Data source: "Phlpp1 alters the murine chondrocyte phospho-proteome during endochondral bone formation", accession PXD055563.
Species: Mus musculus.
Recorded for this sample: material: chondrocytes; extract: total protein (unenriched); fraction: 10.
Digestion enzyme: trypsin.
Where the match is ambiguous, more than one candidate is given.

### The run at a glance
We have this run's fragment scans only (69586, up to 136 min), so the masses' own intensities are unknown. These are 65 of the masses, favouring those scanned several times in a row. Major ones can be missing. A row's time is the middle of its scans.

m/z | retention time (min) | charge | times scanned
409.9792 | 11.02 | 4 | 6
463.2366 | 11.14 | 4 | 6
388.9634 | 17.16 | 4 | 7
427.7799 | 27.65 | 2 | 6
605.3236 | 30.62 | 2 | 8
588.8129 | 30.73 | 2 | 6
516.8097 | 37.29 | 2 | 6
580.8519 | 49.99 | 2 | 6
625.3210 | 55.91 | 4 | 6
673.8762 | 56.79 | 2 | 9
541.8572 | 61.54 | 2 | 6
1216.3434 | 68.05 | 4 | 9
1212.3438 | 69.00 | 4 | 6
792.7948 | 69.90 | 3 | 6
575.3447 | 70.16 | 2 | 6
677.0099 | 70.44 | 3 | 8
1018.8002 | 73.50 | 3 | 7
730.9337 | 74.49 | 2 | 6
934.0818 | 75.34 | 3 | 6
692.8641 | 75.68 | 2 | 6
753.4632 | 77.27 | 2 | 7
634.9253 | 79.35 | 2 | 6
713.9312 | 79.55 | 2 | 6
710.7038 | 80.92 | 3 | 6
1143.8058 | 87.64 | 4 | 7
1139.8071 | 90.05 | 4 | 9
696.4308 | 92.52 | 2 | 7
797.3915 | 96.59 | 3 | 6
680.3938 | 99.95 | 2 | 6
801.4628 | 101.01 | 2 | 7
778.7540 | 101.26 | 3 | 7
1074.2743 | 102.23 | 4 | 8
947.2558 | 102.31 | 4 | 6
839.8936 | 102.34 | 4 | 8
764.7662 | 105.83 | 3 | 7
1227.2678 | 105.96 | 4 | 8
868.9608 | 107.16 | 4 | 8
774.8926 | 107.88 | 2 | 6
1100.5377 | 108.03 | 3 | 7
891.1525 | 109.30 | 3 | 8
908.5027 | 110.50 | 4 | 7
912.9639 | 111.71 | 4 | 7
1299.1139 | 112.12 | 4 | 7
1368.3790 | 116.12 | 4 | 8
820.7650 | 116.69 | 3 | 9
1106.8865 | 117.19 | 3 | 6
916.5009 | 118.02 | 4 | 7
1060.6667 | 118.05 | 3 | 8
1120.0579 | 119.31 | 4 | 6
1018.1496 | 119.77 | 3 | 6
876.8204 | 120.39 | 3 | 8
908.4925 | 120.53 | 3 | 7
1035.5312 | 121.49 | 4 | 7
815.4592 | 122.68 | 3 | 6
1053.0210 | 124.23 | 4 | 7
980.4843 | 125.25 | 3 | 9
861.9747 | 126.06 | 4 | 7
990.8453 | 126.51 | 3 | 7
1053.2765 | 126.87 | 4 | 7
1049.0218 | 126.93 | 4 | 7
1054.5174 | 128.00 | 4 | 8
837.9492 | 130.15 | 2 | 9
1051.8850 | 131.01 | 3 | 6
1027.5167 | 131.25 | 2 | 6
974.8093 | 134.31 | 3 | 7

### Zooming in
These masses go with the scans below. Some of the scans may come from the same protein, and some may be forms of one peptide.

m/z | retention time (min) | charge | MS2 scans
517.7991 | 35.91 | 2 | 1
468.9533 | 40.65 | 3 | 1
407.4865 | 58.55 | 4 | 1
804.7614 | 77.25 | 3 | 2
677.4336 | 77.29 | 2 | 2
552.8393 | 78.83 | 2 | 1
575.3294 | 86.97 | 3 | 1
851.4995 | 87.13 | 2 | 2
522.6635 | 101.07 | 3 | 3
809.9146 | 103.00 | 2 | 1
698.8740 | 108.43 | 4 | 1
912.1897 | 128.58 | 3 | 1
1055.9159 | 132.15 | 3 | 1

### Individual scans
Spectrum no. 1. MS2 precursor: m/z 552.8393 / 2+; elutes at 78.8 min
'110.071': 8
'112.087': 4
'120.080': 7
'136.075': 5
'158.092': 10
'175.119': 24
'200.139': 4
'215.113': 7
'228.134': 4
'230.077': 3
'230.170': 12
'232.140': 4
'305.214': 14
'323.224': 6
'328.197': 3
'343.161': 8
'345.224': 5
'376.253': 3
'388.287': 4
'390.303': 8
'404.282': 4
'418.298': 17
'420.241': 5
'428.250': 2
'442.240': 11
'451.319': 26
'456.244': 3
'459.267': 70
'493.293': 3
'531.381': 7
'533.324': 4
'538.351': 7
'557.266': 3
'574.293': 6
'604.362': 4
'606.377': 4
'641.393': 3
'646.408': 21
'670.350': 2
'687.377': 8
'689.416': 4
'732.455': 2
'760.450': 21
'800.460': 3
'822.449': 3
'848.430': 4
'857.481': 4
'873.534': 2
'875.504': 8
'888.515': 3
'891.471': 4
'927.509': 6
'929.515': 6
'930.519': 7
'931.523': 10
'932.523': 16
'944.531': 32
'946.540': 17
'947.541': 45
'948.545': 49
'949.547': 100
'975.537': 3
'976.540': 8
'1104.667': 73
Plausible peptides: {"[+304.2071]-ILDNLGR": 0.99}
Protein: Phospholipid scramblase 1 (Plscr1, Q9JJ00)
Annotated peaks:
'110.071': 8 none
'112.087': 4 R-NH3 immonium
'120.080': 7 none
'136.075': 5 none
'158.092': 10 y1-NH3
'175.119': 24 y1
'200.139': 4 none
'215.113': 7 y2-NH3
'228.134': 4 none
'230.077': 3 none
'230.170': 12 none
'232.140': 4 y2
'305.214': 14 whole tag
'323.224': 6 none
'328.197': 3 y3-NH3
'343.161': 8 int(LDN)
'345.224': 5 y3
'376.253': 3 none
'388.287': 4 none
'390.303': 8 a1
'404.282': 4 none
'418.298': 17 b1
'420.241': 5 none
'428.250': 2 none
'442.240': 11 y4-NH3
'451.319': 26 none
'456.244': 3 int(LDNL)
'459.267': 70 y4
'493.293': 3 none
'531.381': 7 b2
'533.324': 4 none
'538.351': 7 none
'557.266': 3 y5-NH3
'574.293': 6 y5
'604.362': 4 none
'606.377': 4 none
'641.393': 3 none
'646.408': 21 b3
'670.350': 2 y6-NH3
'687.377': 8 y6
'689.416': 4 none
'732.455': 2 a4
'760.450': 21 b4
'800.460': 3 none
'822.449': 3 none
'848.430': 4 none
'857.481': 4 none
'873.534': 2 b5
'875.504': 8 none
'888.515': 3 none
'891.471': 4 none
'927.509': 6 none
'929.515': 6 none
'930.519': 7 none
'931.523': 10 none
'932.523': 16 none
'944.531': 32 none
'946.540': 17 none
'947.541': 45 none
'948.545': 49 none
'949.547': 100 none
'975.537': 3 none
'976.540': 8 none
'1104.667': 73 precursor

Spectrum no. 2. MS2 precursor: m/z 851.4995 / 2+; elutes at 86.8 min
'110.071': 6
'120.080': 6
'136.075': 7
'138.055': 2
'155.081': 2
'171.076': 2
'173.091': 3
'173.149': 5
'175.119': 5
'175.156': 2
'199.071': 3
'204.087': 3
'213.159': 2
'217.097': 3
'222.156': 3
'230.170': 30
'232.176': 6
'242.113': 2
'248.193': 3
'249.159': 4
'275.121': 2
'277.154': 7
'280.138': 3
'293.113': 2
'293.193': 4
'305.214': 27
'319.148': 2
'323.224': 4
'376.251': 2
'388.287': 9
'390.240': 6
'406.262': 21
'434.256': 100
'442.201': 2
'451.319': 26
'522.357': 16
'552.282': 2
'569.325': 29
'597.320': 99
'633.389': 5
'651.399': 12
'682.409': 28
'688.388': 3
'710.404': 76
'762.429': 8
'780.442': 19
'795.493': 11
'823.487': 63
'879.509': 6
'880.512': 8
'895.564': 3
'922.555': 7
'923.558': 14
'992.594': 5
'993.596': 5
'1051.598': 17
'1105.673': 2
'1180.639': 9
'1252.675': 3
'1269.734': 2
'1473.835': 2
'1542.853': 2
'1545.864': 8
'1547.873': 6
Plausible peptides: {"[+304.2071]-EYILVEEAK[+304.2071]": 0.99}
Protein: Prolyl 4-hydroxylase subunit alpha-2 (P4ha2, Q60716)
Annotated peaks:
'110.071': 6 none
'120.080': 6 none
'136.075': 7 Y immonium
'138.055': 2 none
'155.081': 2 none
'171.076': 2 none
'173.091': 3 none
'173.149': 5 none
'175.119': 5 none
'175.156': 2 none
'199.071': 3 none
'204.087': 3 none
'213.159': 2 int(LV)
'217.097': 3 none
'222.156': 3 none
'230.170': 30 none
'232.176': 6 none
'242.113': 2 none
'248.193': 3 none
'249.159': 4 int(YI-CO)
'275.121': 2 none
'277.154': 7 int(YI)
'280.138': 3 none
'293.113': 2 none
'293.193': 4 none
'305.214': 27 whole tag
'319.148': 2 none
'323.224': 4 none
'376.251': 2 none
'388.287': 9 none
'390.240': 6 int(YIL)
'406.262': 21 a1
'434.256': 100 b1
'442.201': 2 none
'451.319': 26 y1
'522.357': 16 y2
'552.282': 2 none
'569.325': 29 a2
'597.320': 99 b2
'633.389': 5 y3-H2O
'651.399': 12 y3
'682.409': 28 a3
'688.388': 3 none
'710.404': 76 b3
'762.429': 8 y4-H2O
'780.442': 19 y4
'795.493': 11 a4
'823.487': 63 b4
'879.509': 6 y5
'880.512': 8 none
'895.564': 3 none
'922.555': 7 b5
'923.558': 14 none
'992.594': 5 y6
'993.596': 5 y6 M+1
'1051.598': 17 b6
'1105.673': 2 y7
'1180.639': 9 b7
'1252.675': 3 none
'1269.734': 2 none
'1473.835': 2 none
'1542.853': 2 none
'1545.864': 8 none
'1547.873': 6 none

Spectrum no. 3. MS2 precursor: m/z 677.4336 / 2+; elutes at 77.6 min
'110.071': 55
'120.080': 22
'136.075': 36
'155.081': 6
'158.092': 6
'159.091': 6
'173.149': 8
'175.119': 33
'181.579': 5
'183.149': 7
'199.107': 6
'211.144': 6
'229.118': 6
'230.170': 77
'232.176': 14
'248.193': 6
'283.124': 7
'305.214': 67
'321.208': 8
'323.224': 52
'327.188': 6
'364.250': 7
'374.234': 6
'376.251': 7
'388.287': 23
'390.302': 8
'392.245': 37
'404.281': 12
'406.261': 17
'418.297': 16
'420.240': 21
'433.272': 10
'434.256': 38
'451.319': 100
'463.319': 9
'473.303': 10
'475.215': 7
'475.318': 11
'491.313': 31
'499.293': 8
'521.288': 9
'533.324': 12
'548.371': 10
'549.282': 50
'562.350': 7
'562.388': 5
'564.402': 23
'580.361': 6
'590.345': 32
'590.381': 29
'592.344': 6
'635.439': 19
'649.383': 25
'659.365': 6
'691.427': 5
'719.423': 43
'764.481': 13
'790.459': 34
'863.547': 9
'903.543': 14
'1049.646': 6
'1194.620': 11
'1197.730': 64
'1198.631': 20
Plausible peptides: {"[+304.2071]-SVVEALK[+304.2071]": 0.99}
Protein: Ribosome-recycling factor, mitochondrial (Mrrf, Q9D6S7)
Annotated peaks:
'110.071': 55 none
'120.080': 22 none
'136.075': 36 none
'155.081': 6 none
'158.092': 6 none
'159.091': 6 none
'173.149': 8 none
'175.119': 33 none
'181.579': 5 none
'183.149': 7 none
'199.107': 6 none
'211.144': 6 none
'229.118': 6 none
'230.170': 77 none
'232.176': 14 none
'248.193': 6 none
'283.124': 7 none
'305.214': 67 whole tag
'321.208': 8 none
'323.224': 52 none
'327.188': 6 none
'364.250': 7 a1
'374.234': 6 y4-NH3^2
'376.251': 7 none
'388.287': 23 none
'390.302': 8 none
'392.245': 37 b1
'404.281': 12 none
'406.261': 17 none
'418.297': 16 none
'420.240': 21 none
'433.272': 10 none
'434.256': 38 none
'451.319': 100 y1
'463.319': 9 a2
'473.303': 10 b2-H2O
'475.215': 7 none
'475.318': 11 none
'491.313': 31 b2
'499.293': 8 none
'521.288': 9 none
'533.324': 12 none
'548.371': 10 none
'549.282': 50 none
'562.350': 7 none
'562.388': 5 a3
'564.402': 23 y2
'580.361': 6 none
'590.345': 32 none
'590.381': 29 b3
'592.344': 6 none
'635.439': 19 y3
'649.383': 25 none
'659.365': 6 none
'691.427': 5 a4
'719.423': 43 b4
'764.481': 13 y4
'790.459': 34 b5
'863.547': 9 y5
'903.543': 14 b6
'1049.646': 6 none
'1194.620': 11 none
'1197.730': 64 none
'1198.631': 20 none

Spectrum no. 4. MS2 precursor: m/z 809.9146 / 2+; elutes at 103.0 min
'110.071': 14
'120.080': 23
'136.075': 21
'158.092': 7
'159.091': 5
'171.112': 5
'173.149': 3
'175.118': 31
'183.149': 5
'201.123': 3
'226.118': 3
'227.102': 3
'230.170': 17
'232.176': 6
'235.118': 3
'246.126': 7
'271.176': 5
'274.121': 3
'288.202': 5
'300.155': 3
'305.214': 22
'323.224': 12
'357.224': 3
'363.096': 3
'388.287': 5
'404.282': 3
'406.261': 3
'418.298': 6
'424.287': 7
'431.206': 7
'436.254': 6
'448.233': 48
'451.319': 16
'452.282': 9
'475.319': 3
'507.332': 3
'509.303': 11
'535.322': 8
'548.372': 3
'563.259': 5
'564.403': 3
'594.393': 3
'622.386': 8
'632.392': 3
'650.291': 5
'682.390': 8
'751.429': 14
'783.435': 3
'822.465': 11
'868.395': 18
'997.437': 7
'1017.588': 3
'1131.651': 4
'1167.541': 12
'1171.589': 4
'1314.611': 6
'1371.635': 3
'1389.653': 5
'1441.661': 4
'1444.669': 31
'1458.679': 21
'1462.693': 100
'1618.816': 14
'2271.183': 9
Plausible peptides: {"[+304.2071]-FGIEAFSDC[+57.0215]LR": 0.99}
Protein: D-beta-hydroxybutyrate dehydrogenase, mitochondrial (Bdh1, Q80XN0)
Annotated peaks:
'110.071': 14 none
'120.080': 23 F immonium
'136.075': 21 none
'158.092': 7 y1-NH3
'159.091': 5 none
'171.112': 5 none
'173.149': 3 none
'175.118': 31 y1
'183.149': 5 none
'201.123': 3 none
'226.118': 3 none
'227.102': 3 none
'230.170': 17 none
'232.176': 6 none
'235.118': 3 none
'246.126': 7 none
'271.176': 5 y2-NH3
'274.121': 3 none
'288.202': 5 y2
'300.155': 3 int(GIE)
'305.214': 22 whole tag
'323.224': 12 none
'357.224': 3 none
'363.096': 3 int(SDC[+57.0215])
'388.287': 5 none
'404.282': 3 none
'406.261': 3 none
'418.298': 6 none
'424.287': 7 a1
'431.206': 7 y3-NH3
'436.254': 6 none
'448.233': 48 y3
'451.319': 16 none
'452.282': 9 b1
'475.319': 3 none
'507.332': 3 none
'509.303': 11 b2
'535.322': 8 none
'548.372': 3 none
'563.259': 5 y4
'564.403': 3 none
'594.393': 3 a3
'622.386': 8 b3
'632.392': 3 none
'650.291': 5 y5
'682.390': 8 none
'751.429': 14 b4
'783.435': 3 none
'822.465': 11 b5
'868.395': 18 y7
'997.437': 7 y8
'1017.588': 3 none
'1131.651': 4 none
'1167.541': 12 y10
'1171.589': 4 b8
'1314.611': 6 none
'1371.635': 3 none
'1389.653': 5 none
'1441.661': 4 none
'1444.669': 31 none
'1458.679': 21 none
'1462.693': 100 none
'1618.816': 14 precursor
'2271.183': 9 none

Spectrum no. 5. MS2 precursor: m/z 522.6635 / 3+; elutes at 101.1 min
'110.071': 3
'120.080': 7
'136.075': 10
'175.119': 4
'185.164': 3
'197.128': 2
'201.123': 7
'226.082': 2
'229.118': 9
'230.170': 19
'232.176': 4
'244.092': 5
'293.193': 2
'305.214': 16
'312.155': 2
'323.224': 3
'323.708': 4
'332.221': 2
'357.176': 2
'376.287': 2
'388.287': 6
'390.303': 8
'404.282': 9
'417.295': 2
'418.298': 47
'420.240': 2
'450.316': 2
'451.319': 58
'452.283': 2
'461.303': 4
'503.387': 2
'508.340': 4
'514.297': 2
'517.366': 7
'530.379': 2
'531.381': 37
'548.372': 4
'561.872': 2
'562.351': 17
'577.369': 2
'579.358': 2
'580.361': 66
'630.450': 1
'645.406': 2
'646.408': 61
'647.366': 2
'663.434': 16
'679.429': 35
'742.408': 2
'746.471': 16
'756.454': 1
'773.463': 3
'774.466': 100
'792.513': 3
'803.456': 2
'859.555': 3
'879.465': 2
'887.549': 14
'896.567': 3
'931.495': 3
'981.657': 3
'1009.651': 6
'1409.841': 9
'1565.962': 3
Plausible peptides: {"[+304.2071]-LLDQIVEK[+304.2071]": 0.99}
Protein: Far upstream element-binding protein 1 (Fubp1, Q91WJ8)
Annotated peaks:
'110.071': 3 none
'120.080': 7 none
'136.075': 10 none
'175.119': 4 none
'185.164': 3 none
'197.128': 2 none
'201.123': 7 int(LD-CO)
'226.082': 2 none
'229.118': 9 int(LD)
'230.170': 19 none
'232.176': 4 none
'244.092': 5 int(DQ)
'293.193': 2 none
'305.214': 16 whole tag
'312.155': 2 none
'323.224': 3 none
'323.708': 4 none
'332.221': 2 none
'357.176': 2 int(LDQ)
'376.287': 2 none
'388.287': 6 none
'390.303': 8 a1
'404.282': 9 none
'417.295': 2 none
'418.298': 47 b1
'420.240': 2 none
'450.316': 2 none
'451.319': 58 y1
'452.283': 2 none
'461.303': 4 none
'503.387': 2 a2
'508.340': 4 none
'514.297': 2 none
'517.366': 7 none
'530.379': 2 none
'531.381': 37 b2
'548.372': 4 none
'561.872': 2 none
'562.351': 17 y2-H2O
'577.369': 2 none
'579.358': 2 none
'580.361': 66 y2
'630.450': 1 none
'645.406': 2 none
'646.408': 61 b3
'647.366': 2 none
'663.434': 16 none
'679.429': 35 y3
'742.408': 2 none
'746.471': 16 a4
'756.454': 1 b4-H2O
'773.463': 3 none
'774.466': 100 b4
'792.513': 3 y4
'803.456': 2 none
'859.555': 3 a5
'879.465': 2 none
'887.549': 14 b5
'896.567': 3 none
'931.495': 3 none
'981.657': 3 none
'1009.651': 6 none
'1409.841': 9 none
'1565.962': 3 none

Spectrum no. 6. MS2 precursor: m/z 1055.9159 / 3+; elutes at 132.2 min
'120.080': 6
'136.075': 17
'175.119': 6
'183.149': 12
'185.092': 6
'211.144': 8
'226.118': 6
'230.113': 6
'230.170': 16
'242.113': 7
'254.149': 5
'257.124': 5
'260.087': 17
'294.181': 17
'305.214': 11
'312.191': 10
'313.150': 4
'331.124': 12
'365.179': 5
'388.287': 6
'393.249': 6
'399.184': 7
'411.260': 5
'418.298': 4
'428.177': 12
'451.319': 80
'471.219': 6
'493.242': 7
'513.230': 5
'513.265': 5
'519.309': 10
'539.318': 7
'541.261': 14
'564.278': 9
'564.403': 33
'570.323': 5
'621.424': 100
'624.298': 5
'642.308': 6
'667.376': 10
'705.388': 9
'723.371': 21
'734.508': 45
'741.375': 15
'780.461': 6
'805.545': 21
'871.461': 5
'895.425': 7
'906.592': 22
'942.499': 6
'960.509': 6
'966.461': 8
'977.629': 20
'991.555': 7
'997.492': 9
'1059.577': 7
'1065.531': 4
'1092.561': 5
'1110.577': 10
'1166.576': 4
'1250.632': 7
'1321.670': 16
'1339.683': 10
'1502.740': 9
Plausible peptides: {"SGDAPITVQQLGTAYVSATTGAVATALGLK[+304.2071]": 0.99}
Protein: Sideroflexin-3 (Sfxn3, Q91V61)
Annotated peaks:
'120.080': 6 none
'136.075': 17 Y immonium
'175.119': 6 none
'183.149': 12 int(PI-CO)
'185.092': 6 none
'211.144': 8 int(PI)
'226.118': 6 none
'230.113': 6 int(GTA)
'230.170': 16 none
'242.113': 7 none
'254.149': 5 none
'257.124': 5 int(QQ)
'260.087': 17 b3
'294.181': 17 int(PIT-H2O)
'305.214': 11 whole tag
'312.191': 10 int(PIT)
'313.150': 4 none
'331.124': 12 b4
'365.179': 5 none
'388.287': 6 none
'393.249': 6 none
'399.184': 7 none
'411.260': 5 int(PITV)
'418.298': 4 none
'428.177': 12 b5
'451.319': 80 y1
'471.219': 6 none
'493.242': 7 none
'513.230': 5 none
'513.265': 5 a6
'519.309': 10 none
'539.318': 7 int(PITVQ)
'541.261': 14 b6
'564.278': 9 none
'564.403': 33 y2
'570.323': 5 none
'621.424': 100 y3
'624.298': 5 b7-H2O
'642.308': 6 b7
'667.376': 10 int(PITVQQ)
'705.388': 9 none
'723.371': 21 b8-H2O
'734.508': 45 y4
'741.375': 15 b8
'780.461': 6 none
'805.545': 21 y5
'871.461': 5 none
'895.425': 7 none
'906.592': 22 y6
'942.499': 6 none
'960.509': 6 none
'966.461': 8 none
'977.629': 20 y7
'991.555': 7 y18-NH3^2
'997.492': 9 b10
'1059.577': 7 none
'1065.531': 4 none
'1092.561': 5 b11-H2O
'1110.577': 10 b11
'1166.576': 4 none
'1250.632': 7 b13-H2O
'1321.670': 16 b14-H2O
'1339.683': 10 b14
'1502.740': 9 b15

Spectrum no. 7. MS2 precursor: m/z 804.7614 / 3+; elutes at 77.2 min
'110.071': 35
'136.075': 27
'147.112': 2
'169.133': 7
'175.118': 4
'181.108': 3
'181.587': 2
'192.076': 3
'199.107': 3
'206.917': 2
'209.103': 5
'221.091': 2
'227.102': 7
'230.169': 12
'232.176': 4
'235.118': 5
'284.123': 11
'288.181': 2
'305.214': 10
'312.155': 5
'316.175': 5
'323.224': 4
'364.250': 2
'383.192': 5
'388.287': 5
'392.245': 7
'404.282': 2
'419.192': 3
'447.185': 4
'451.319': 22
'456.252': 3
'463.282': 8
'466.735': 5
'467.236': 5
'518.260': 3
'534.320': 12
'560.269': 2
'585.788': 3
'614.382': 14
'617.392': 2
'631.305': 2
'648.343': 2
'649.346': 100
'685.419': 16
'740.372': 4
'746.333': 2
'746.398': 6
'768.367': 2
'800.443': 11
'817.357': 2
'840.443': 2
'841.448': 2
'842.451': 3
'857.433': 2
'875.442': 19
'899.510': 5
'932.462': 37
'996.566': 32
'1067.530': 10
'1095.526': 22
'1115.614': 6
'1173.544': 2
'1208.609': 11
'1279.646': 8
Plausible peptides: {"[+304.2071]-SAADPEGYLAHPVN[+0.9840]AYK[+304.2071]": 0.99}
Protein: Prolyl 4-hydroxylase subunit alpha-2 (P4ha2, Q60716)
Annotated peaks:
'110.071': 35 H immonium
'136.075': 27 Y immonium
'147.112': 2 none
'169.133': 7 none
'175.118': 4 none
'181.108': 3 int(AH-CO)
'181.587': 2 none
'192.076': 3 none
'199.107': 3 int(PE-CO)
'206.917': 2 none
'209.103': 5 int(AH)
'221.091': 2 int(GY)
'227.102': 7 int(PE)
'230.169': 12 none
'232.176': 4 none
'235.118': 5 int(HP)
'284.123': 11 int(ADP)
'288.181': 2 none
'305.214': 10 whole tag
'312.155': 5 int(PVN[+0.9840])
'316.175': 5 none
'323.224': 4 none
'364.250': 2 a1
'383.192': 5 int(PVN[+0.9840]A)
'388.287': 5 none
'392.245': 7 b1
'404.282': 2 none
'419.192': 3 none
'447.185': 4 int(PEGY)
'451.319': 22 y1
'456.252': 3 none
'463.282': 8 b2
'466.735': 5 none
'467.236': 5 none
'518.260': 3 none
'534.320': 12 b3
'560.269': 2 int(PEGYL)
'585.788': 3 none
'614.382': 14 y2
'617.392': 2 none
'631.305': 2 int(PEGYLA)
'648.343': 2 none
'649.346': 100 b4
'685.419': 16 y3
'740.372': 4 none
'746.333': 2 none
'746.398': 6 b5
'768.367': 2 none
'800.443': 11 y4
'817.357': 2 none
'840.443': 2 none
'841.448': 2 none
'842.451': 3 none
'857.433': 2 b6-H2O
'875.442': 19 b6
'899.510': 5 y5
'932.462': 37 b7
'996.566': 32 y6
'1067.530': 10 a8
'1095.526': 22 b8
'1115.614': 6 none
'1173.544': 2 none
'1208.609': 11 b9
'1279.646': 8 b10

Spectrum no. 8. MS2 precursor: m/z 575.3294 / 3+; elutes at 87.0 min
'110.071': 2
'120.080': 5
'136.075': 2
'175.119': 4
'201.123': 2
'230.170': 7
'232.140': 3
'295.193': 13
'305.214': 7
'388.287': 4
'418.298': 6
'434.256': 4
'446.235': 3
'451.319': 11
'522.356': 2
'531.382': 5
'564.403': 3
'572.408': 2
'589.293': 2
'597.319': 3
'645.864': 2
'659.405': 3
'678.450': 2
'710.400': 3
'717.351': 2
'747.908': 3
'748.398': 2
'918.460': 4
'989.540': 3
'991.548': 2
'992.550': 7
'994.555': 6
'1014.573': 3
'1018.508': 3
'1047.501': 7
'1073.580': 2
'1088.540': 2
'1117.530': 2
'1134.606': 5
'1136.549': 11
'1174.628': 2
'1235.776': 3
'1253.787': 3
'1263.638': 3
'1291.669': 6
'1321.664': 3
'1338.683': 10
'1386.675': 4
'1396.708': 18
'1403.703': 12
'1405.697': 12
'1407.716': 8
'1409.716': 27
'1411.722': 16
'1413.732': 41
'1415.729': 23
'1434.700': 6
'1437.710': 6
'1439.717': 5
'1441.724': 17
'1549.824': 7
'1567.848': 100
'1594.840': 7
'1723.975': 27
Plausible peptides: {"[+304.2071]-EYILVEEAK[+304.2071] with a sodium ion in place of a proton (+21.982 Da); the site is not settled": 0.40, "something else": 0.60}
Protein: Prolyl 4-hydroxylase subunit alpha-2 (P4ha2, Q60716), if the peptide is right
Annotated peaks:
'110.071': 2 none
'120.080': 5 none
'136.075': 2 Y immonium
'175.119': 4 none
'201.123': 2 none
'230.170': 7 none
'232.140': 3 none
'295.193': 13 none
'305.214': 7 whole tag
'388.287': 4 none
'418.298': 6 none
'434.256': 4 b1
'446.235': 3 none
'451.319': 11 y1
'522.356': 2 y2
'531.382': 5 none
'564.403': 3 none
'572.408': 2 none
'589.293': 2 none
'597.319': 3 b2
'645.864': 2 y8^2
'659.405': 3 none
'678.450': 2 none
'710.400': 3 b3
'717.351': 2 none
'747.908': 3 none
'748.398': 2 none
'918.460': 4 none
'989.540': 3 none
'991.548': 2 none
'992.550': 7 none
'994.555': 6 none
'1014.573': 3 y6
'1018.508': 3 none
'1047.501': 7 none
'1073.580': 2 b6
'1088.540': 2 none
'1117.530': 2 none
'1134.606': 5 none
'1136.549': 11 none
'1174.628': 2 none
'1235.776': 3 none
'1253.787': 3 none
'1263.638': 3 none
'1291.669': 6 none
'1321.664': 3 none
'1338.683': 10 none
'1386.675': 4 none
'1396.708': 18 none
'1403.703': 12 none
'1405.697': 12 none
'1407.716': 8 none
'1409.716': 27 none
'1411.722': 16 none
'1413.732': 41 none
'1415.729': 23 none
'1434.700': 6 none
'1437.710': 6 none
'1439.717': 5 none
'1441.724': 17 none
'1549.824': 7 none
'1567.848': 100 none
'1594.840': 7 none
'1723.975': 27 precursor

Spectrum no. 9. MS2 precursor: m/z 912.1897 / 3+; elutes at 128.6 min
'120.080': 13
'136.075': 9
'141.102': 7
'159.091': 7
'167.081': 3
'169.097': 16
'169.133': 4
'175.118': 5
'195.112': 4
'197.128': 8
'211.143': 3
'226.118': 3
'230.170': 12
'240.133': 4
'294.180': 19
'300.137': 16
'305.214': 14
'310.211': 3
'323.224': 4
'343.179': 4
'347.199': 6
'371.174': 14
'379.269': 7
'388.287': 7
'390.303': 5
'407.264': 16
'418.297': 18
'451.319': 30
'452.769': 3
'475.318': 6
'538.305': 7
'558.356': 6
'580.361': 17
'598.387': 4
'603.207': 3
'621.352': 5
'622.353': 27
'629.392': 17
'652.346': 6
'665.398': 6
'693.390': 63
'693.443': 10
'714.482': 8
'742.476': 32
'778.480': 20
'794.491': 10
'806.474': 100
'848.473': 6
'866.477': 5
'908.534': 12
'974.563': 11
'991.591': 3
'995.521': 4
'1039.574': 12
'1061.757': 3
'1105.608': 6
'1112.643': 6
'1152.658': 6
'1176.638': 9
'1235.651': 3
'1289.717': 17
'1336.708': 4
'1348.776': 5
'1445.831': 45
Plausible peptides: {"[+304.2071]-IGM[+15.9949]AIPAMAIPPVIMNTLEK[+304.2071]": 0.99}
Protein: Sideroflexin-3 (Sfxn3, Q91V61)
Annotated peaks:
'120.080': 13 none
'136.075': 9 none
'141.102': 7 int(PA-CO)
'159.091': 7 none
'167.081': 3 none
'169.097': 16 int(PA)
'169.133': 4 int(PV-CO)
'175.118': 5 none
'195.112': 4 int(PP)
'197.128': 8 int(PV)
'211.143': 3 int(IP)
'226.118': 3 none
'230.170': 12 none
'240.133': 4 none
'294.180': 19 int(PPV)
'300.137': 16 int(PAM)
'305.214': 14 whole tag
'310.211': 3 int(PVI)
'323.224': 4 none
'343.179': 4 none
'347.199': 6 none
'371.174': 14 int(PAMA)
'379.269': 7 none
'388.287': 7 none
'390.303': 5 a1
'407.264': 16 int(IPPV)
'418.297': 18 b1
'451.319': 30 y1
'452.769': 3 none
'475.318': 6 b2
'538.305': 7 int(PPVIM)
'558.356': 6 b3-CH4SO
'580.361': 17 y2
'598.387': 4 none
'603.207': 3 none
'621.352': 5 none
'622.353': 27 b3
'629.392': 17 b4-CH4SO
'652.346': 6 int(PPVIMN)
'665.398': 6 a4
'693.390': 63 b4
'693.443': 10 y3
'714.482': 8 none
'742.476': 32 b5-CH4SO
'778.480': 20 a5
'794.491': 10 y4
'806.474': 100 b5
'848.473': 6 none
'866.477': 5 none
'908.534': 12 y5
'974.563': 11 b7
'991.591': 3 none
'995.521': 4 none
'1039.574': 12 y6
'1061.757': 3 none
'1105.608': 6 b8
'1112.643': 6 b9-CH4SO
'1152.658': 6 y7
'1176.638': 9 b9
'1235.651': 3 none
'1289.717': 17 b10
'1336.708': 4 none
'1348.776': 5 y9
'1445.831': 45 y10

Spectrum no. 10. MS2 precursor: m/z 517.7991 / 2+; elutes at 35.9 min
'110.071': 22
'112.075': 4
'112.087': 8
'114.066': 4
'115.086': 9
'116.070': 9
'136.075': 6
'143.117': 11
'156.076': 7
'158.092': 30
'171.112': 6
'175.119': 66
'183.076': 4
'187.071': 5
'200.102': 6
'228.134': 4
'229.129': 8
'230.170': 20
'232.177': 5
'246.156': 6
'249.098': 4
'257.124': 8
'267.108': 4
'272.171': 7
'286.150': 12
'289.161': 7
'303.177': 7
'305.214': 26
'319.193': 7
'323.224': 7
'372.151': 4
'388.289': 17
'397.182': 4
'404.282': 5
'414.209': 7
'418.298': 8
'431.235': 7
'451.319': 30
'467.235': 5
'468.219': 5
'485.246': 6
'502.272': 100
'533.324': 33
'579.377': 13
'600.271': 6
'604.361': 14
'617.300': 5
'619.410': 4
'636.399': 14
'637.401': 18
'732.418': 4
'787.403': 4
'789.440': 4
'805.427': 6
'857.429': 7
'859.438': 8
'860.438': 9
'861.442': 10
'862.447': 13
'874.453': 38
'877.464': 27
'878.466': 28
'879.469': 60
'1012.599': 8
Plausible peptides: {"[+304.2071]-LDAQGAR": 0.99}
Protein: Pyruvate dehydrogenase phosphatase regulatory subunit, mitochondrial (Pdpr, Q7TSQ8)
Annotated peaks:
'110.071': 22 none
'112.075': 4 none
'112.087': 8 R-NH3 immonium
'114.066': 4 none
'115.086': 9 none
'116.070': 9 none
'136.075': 6 none
'143.117': 11 none
'156.076': 7 none
'158.092': 30 y1-NH3
'171.112': 6 none
'175.119': 66 y1
'183.076': 4 none
'187.071': 5 none
'200.102': 6 none
'228.134': 4 none
'229.129': 8 y2-NH3
'230.170': 20 none
'232.177': 5 none
'246.156': 6 y2
'249.098': 4 none
'257.124': 8 int(AQG)
'267.108': 4 none
'272.171': 7 none
'286.150': 12 y3-NH3
'289.161': 7 none
'303.177': 7 y3
'305.214': 26 whole tag
'319.193': 7 none
'323.224': 7 none
'372.151': 4 int(DAQG)
'388.289': 17 none
'397.182': 4 none
'404.282': 5 none
'414.209': 7 y4-NH3
'418.298': 8 b1
'431.235': 7 y4
'451.319': 30 none
'467.235': 5 none
'468.219': 5 none
'485.246': 6 y5-NH3
'502.272': 100 y5
'533.324': 33 b2
'579.377': 13 none
'600.271': 6 y6-NH3
'604.361': 14 b3
'617.300': 5 y6
'619.410': 4 none
'636.399': 14 none
'637.401': 18 none
'732.418': 4 b4
'787.403': 4 none
'789.440': 4 b5
'805.427': 6 none
'857.429': 7 none
'859.438': 8 none
'860.438': 9 none
'861.442': 10 none
'862.447': 13 none
'874.453': 38 none
'877.464': 27 none
'878.466': 28 none
'879.469': 60 none
'1012.599': 8 none

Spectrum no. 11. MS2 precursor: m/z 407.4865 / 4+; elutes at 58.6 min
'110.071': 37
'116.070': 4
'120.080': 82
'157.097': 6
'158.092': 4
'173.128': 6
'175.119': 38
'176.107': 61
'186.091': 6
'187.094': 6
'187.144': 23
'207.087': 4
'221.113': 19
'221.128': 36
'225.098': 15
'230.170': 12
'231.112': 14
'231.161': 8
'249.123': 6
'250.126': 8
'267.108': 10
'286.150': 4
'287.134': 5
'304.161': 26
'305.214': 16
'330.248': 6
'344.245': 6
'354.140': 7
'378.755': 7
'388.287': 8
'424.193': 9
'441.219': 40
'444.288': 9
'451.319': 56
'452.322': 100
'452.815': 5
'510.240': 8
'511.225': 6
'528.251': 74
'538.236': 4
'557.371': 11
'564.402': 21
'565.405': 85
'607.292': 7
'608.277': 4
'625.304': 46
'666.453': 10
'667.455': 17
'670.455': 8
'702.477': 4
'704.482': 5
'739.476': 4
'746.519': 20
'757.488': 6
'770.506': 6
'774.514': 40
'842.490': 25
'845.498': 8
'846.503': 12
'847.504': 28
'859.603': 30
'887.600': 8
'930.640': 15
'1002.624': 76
Plausible peptides: {"[+304.2071]-RLLSLDPSHER": 0.99}
Protein: Prolyl 4-hydroxylase subunit alpha-2 (P4ha2, Q60716)
Annotated peaks:
'110.071': 37 H immonium
'116.070': 4 none
'120.080': 82 none
'157.097': 6 none
'158.092': 4 y1-NH3
'173.128': 6 none
'175.119': 38 y1
'176.107': 61 none
'186.091': 6 none
'187.094': 6 none
'187.144': 23 none
'207.087': 4 none
'221.113': 19 y3^2
'221.128': 36 none
'225.098': 15 none
'230.170': 12 none
'231.112': 14 none
'231.161': 8 b1^2
'249.123': 6 none
'250.126': 8 none
'267.108': 10 none
'286.150': 4 y2-H2O
'287.134': 5 y2-NH3
'304.161': 26 y2
'305.214': 16 whole tag
'330.248': 6 none
'344.245': 6 b3^2
'354.140': 7 int(SHE)
'378.755': 7 b4-H2O^2
'388.287': 8 none
'424.193': 9 y3-NH3
'441.219': 40 y3
'444.288': 9 none
'451.319': 56 none
'452.322': 100 none
'452.815': 5 none
'510.240': 8 y4-H2O
'511.225': 6 y4-NH3
'528.251': 74 y4
'538.236': 4 none
'557.371': 11 b2-NH3
'564.402': 21 none
'565.405': 85 none
'607.292': 7 y5-H2O
'608.277': 4 y5-NH3
'625.304': 46 y5
'666.453': 10 none
'667.455': 17 none
'670.455': 8 b3-NH3
'702.477': 4 none
'704.482': 5 none
'739.476': 4 none
'746.519': 20 a4
'757.488': 6 b4-NH3
'770.506': 6 none
'774.514': 40 b4
'842.490': 25 none
'845.498': 8 none
'846.503': 12 none
'847.504': 28 none
'859.603': 30 a5
'887.600': 8 b5
'930.640': 15 none
'1002.624': 76 b6

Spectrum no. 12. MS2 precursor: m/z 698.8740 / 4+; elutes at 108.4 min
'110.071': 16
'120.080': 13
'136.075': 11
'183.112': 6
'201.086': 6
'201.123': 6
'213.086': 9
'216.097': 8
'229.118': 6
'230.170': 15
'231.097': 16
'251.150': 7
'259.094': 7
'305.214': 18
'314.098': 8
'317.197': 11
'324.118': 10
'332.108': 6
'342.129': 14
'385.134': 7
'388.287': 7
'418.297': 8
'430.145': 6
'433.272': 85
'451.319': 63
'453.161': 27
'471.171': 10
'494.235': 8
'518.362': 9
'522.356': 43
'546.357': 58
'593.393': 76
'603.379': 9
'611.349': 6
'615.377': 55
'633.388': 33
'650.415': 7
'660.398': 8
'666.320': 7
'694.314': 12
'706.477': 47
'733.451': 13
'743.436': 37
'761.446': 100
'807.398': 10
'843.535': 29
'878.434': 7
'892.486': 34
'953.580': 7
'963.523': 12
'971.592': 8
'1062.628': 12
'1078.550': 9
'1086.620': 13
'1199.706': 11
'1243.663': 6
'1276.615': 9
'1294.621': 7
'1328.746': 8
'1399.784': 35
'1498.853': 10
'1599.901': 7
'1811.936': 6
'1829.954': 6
Plausible peptides: {"[+304.2071]-QISQMADDTVAELDQHLAAK[+304.2071]": 0.99}
Protein: Ribosome-recycling factor, mitochondrial (Mrrf, Q9D6S7)
Annotated peaks:
'110.071': 16 H immonium
'120.080': 13 none
'136.075': 11 none
'183.112': 6 int(IS-H2O)
'201.086': 6 int(AE)
'201.123': 6 int(IS)
'213.086': 9 none
'216.097': 8 int(SQ)
'229.118': 6 int(LD)
'230.170': 15 none
'231.097': 16 none
'251.150': 7 int(HL)
'259.094': 7 none
'305.214': 18 whole tag
'314.098': 8 int(DDT-H2O)
'317.197': 11 none
'324.118': 10 none
'332.108': 6 int(DDT)
'342.129': 14 none
'385.134': 7 none
'388.287': 7 none
'418.297': 8 none
'430.145': 6 none
'433.272': 85 b1
'451.319': 63 y1
'453.161': 27 none
'471.171': 10 none
'494.235': 8 int(LDQH)
'518.362': 9 a2
'522.356': 43 y2
'546.357': 58 b2
'593.393': 76 y3
'603.379': 9 none
'611.349': 6 none
'615.377': 55 b3-H2O
'633.388': 33 b3
'650.415': 7 none
'660.398': 8 none
'666.320': 7 none
'694.314': 12 none
'706.477': 47 y4
'733.451': 13 a4
'743.436': 37 b4-H2O
'761.446': 100 b4
'807.398': 10 none
'843.535': 29 y5
'878.434': 7 none
'892.486': 34 b5
'953.580': 7 none
'963.523': 12 b6
'971.592': 8 y6
'1062.628': 12 none
'1078.550': 9 b7
'1086.620': 13 y7
'1199.706': 11 y8
'1243.663': 6 none
'1276.615': 9 b9-H2O
'1294.621': 7 b9
'1328.746': 8 y9
'1399.784': 35 y10
'1498.853': 10 y11
'1599.901': 7 y12
'1811.936': 6 y14-H2O
'1829.954': 6 y14

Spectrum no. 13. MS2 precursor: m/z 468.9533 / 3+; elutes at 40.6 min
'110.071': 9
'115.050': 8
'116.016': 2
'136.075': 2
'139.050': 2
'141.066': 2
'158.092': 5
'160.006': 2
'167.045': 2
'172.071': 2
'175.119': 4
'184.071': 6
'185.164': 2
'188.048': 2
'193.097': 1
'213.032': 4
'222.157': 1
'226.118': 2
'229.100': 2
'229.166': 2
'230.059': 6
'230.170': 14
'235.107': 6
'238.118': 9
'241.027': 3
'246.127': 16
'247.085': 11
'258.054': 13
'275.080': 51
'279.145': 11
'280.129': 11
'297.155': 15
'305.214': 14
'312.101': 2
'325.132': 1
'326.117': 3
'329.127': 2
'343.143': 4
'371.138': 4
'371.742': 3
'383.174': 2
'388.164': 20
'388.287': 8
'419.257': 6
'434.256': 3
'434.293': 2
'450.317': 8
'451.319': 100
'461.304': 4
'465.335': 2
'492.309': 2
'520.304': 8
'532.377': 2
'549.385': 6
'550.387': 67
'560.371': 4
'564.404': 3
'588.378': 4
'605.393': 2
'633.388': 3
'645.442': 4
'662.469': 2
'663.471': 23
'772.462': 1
Plausible peptides: {"[+304.2071]-NTLPSHK[+304.2071]": 0.50, "something else": 0.50}
Protein: Polymerase (RNA) I polypeptide D (Polr1d, Q9D1M1), if the peptide is right
Annotated peaks:
'110.071': 9 H immonium
'115.050': 8 none
'116.016': 2 none
'136.075': 2 none
'139.050': 2 none
'141.066': 2 none
'158.092': 5 none
'160.006': 2 none
'167.045': 2 none
'172.071': 2 none
'175.119': 4 none
'184.071': 6 none
'185.164': 2 none
'188.048': 2 none
'193.097': 1 none
'213.032': 4 none
'222.157': 1 none
'226.118': 2 none
'229.100': 2 none
'229.166': 2 none
'230.059': 6 none
'230.170': 14 none
'235.107': 6 none
'238.118': 9 none
'241.027': 3 none
'246.127': 16 none
'247.085': 11 none
'258.054': 13 none
'275.080': 51 none
'279.145': 11 none
'280.129': 11 none
'297.155': 15 none
'305.214': 14 whole tag
'312.101': 2 none
'325.132': 1 none
'326.117': 3 none
'329.127': 2 none
'343.143': 4 none
'371.138': 4 none
'371.742': 3 none
'383.174': 2 none
'388.164': 20 none
'388.287': 8 none
'419.257': 6 b1
'434.256': 3 none
'434.293': 2 y1-NH3
'450.317': 8 none
'451.319': 100 y1
'461.304': 4 none
'465.335': 2 none
'492.309': 2 a2
'520.304': 8 b2
'532.377': 2 none
'549.385': 6 none
'550.387': 67 none
'560.371': 4 none
'564.404': 3 none
'588.378': 4 y2
'605.393': 2 a3
'633.388': 3 b3
'645.442': 4 none
'662.469': 2 none
'663.471': 23 none
'772.462': 1 y4

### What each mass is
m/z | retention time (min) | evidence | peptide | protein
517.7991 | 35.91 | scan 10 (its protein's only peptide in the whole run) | [+304.2071]-LDAQGAR | Pdpr (rests on one peptide)
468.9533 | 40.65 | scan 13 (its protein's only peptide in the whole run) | [+304.2071]-NTLPSHK[+304.2071] (only a guess) | Polr1d, if the peptide is right (rests on one peptide)
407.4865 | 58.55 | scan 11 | [+304.2071]-RLLSLDPSHER | P4ha2
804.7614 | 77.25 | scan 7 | [+304.2071]-SAADPEGYLAHPVN[+0.9840]AYK[+304.2071] | P4ha2
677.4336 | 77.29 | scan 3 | [+304.2071]-SVVEALK[+304.2071] | Mrrf
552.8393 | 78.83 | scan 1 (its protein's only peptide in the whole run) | [+304.2071]-ILDNLGR | Plscr1 (rests on one peptide)
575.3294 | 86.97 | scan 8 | [+304.2071]-EYILVEEAK[+304.2071], carrying a sodium ion in place of a proton (+21.982 Da) at an undetermined site (only a guess) | P4ha2, if the peptide is right
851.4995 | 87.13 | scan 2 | [+304.2071]-EYILVEEAK[+304.2071] | P4ha2
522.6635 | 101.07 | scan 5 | [+304.2071]-LLDQIVEK[+304.2071] | Fubp1
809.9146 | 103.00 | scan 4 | [+304.2071]-FGIEAFSDC[+57.0215]LR | Bdh1
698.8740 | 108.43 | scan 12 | [+304.2071]-QISQMADDTVAELDQHLAAK[+304.2071] | Mrrf
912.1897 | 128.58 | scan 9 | [+304.2071]-IGM[+15.9949]AIPAMAIPPVIMNTLEK[+304.2071] | Sfxn3
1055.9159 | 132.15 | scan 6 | SGDAPITVQQLGTAYVSATTGAVATALGLK[+304.2071] | Sfxn3

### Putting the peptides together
- Scans 2, 7 and 11: 3 peptides of Prolyl 4-hydroxylase subunit alpha-2 (P4ha2, Q60716). These scans cover residues 48-56, 74-90 and 234-244 of its 537 residues. Scan 8 may belong here too.
- Scans 3 and 12: 2 peptides of Ribosome-recycling factor, mitochondrial (Mrrf, Q9D6S7). These scans cover residues 94-100 and 237-256 of its 262 residues.
- Scans 6 and 9: 2 peptides of Sideroflexin-3 (Sfxn3, Q91V61). These scans cover residues 136-165 and 233-252 of its 321 residues.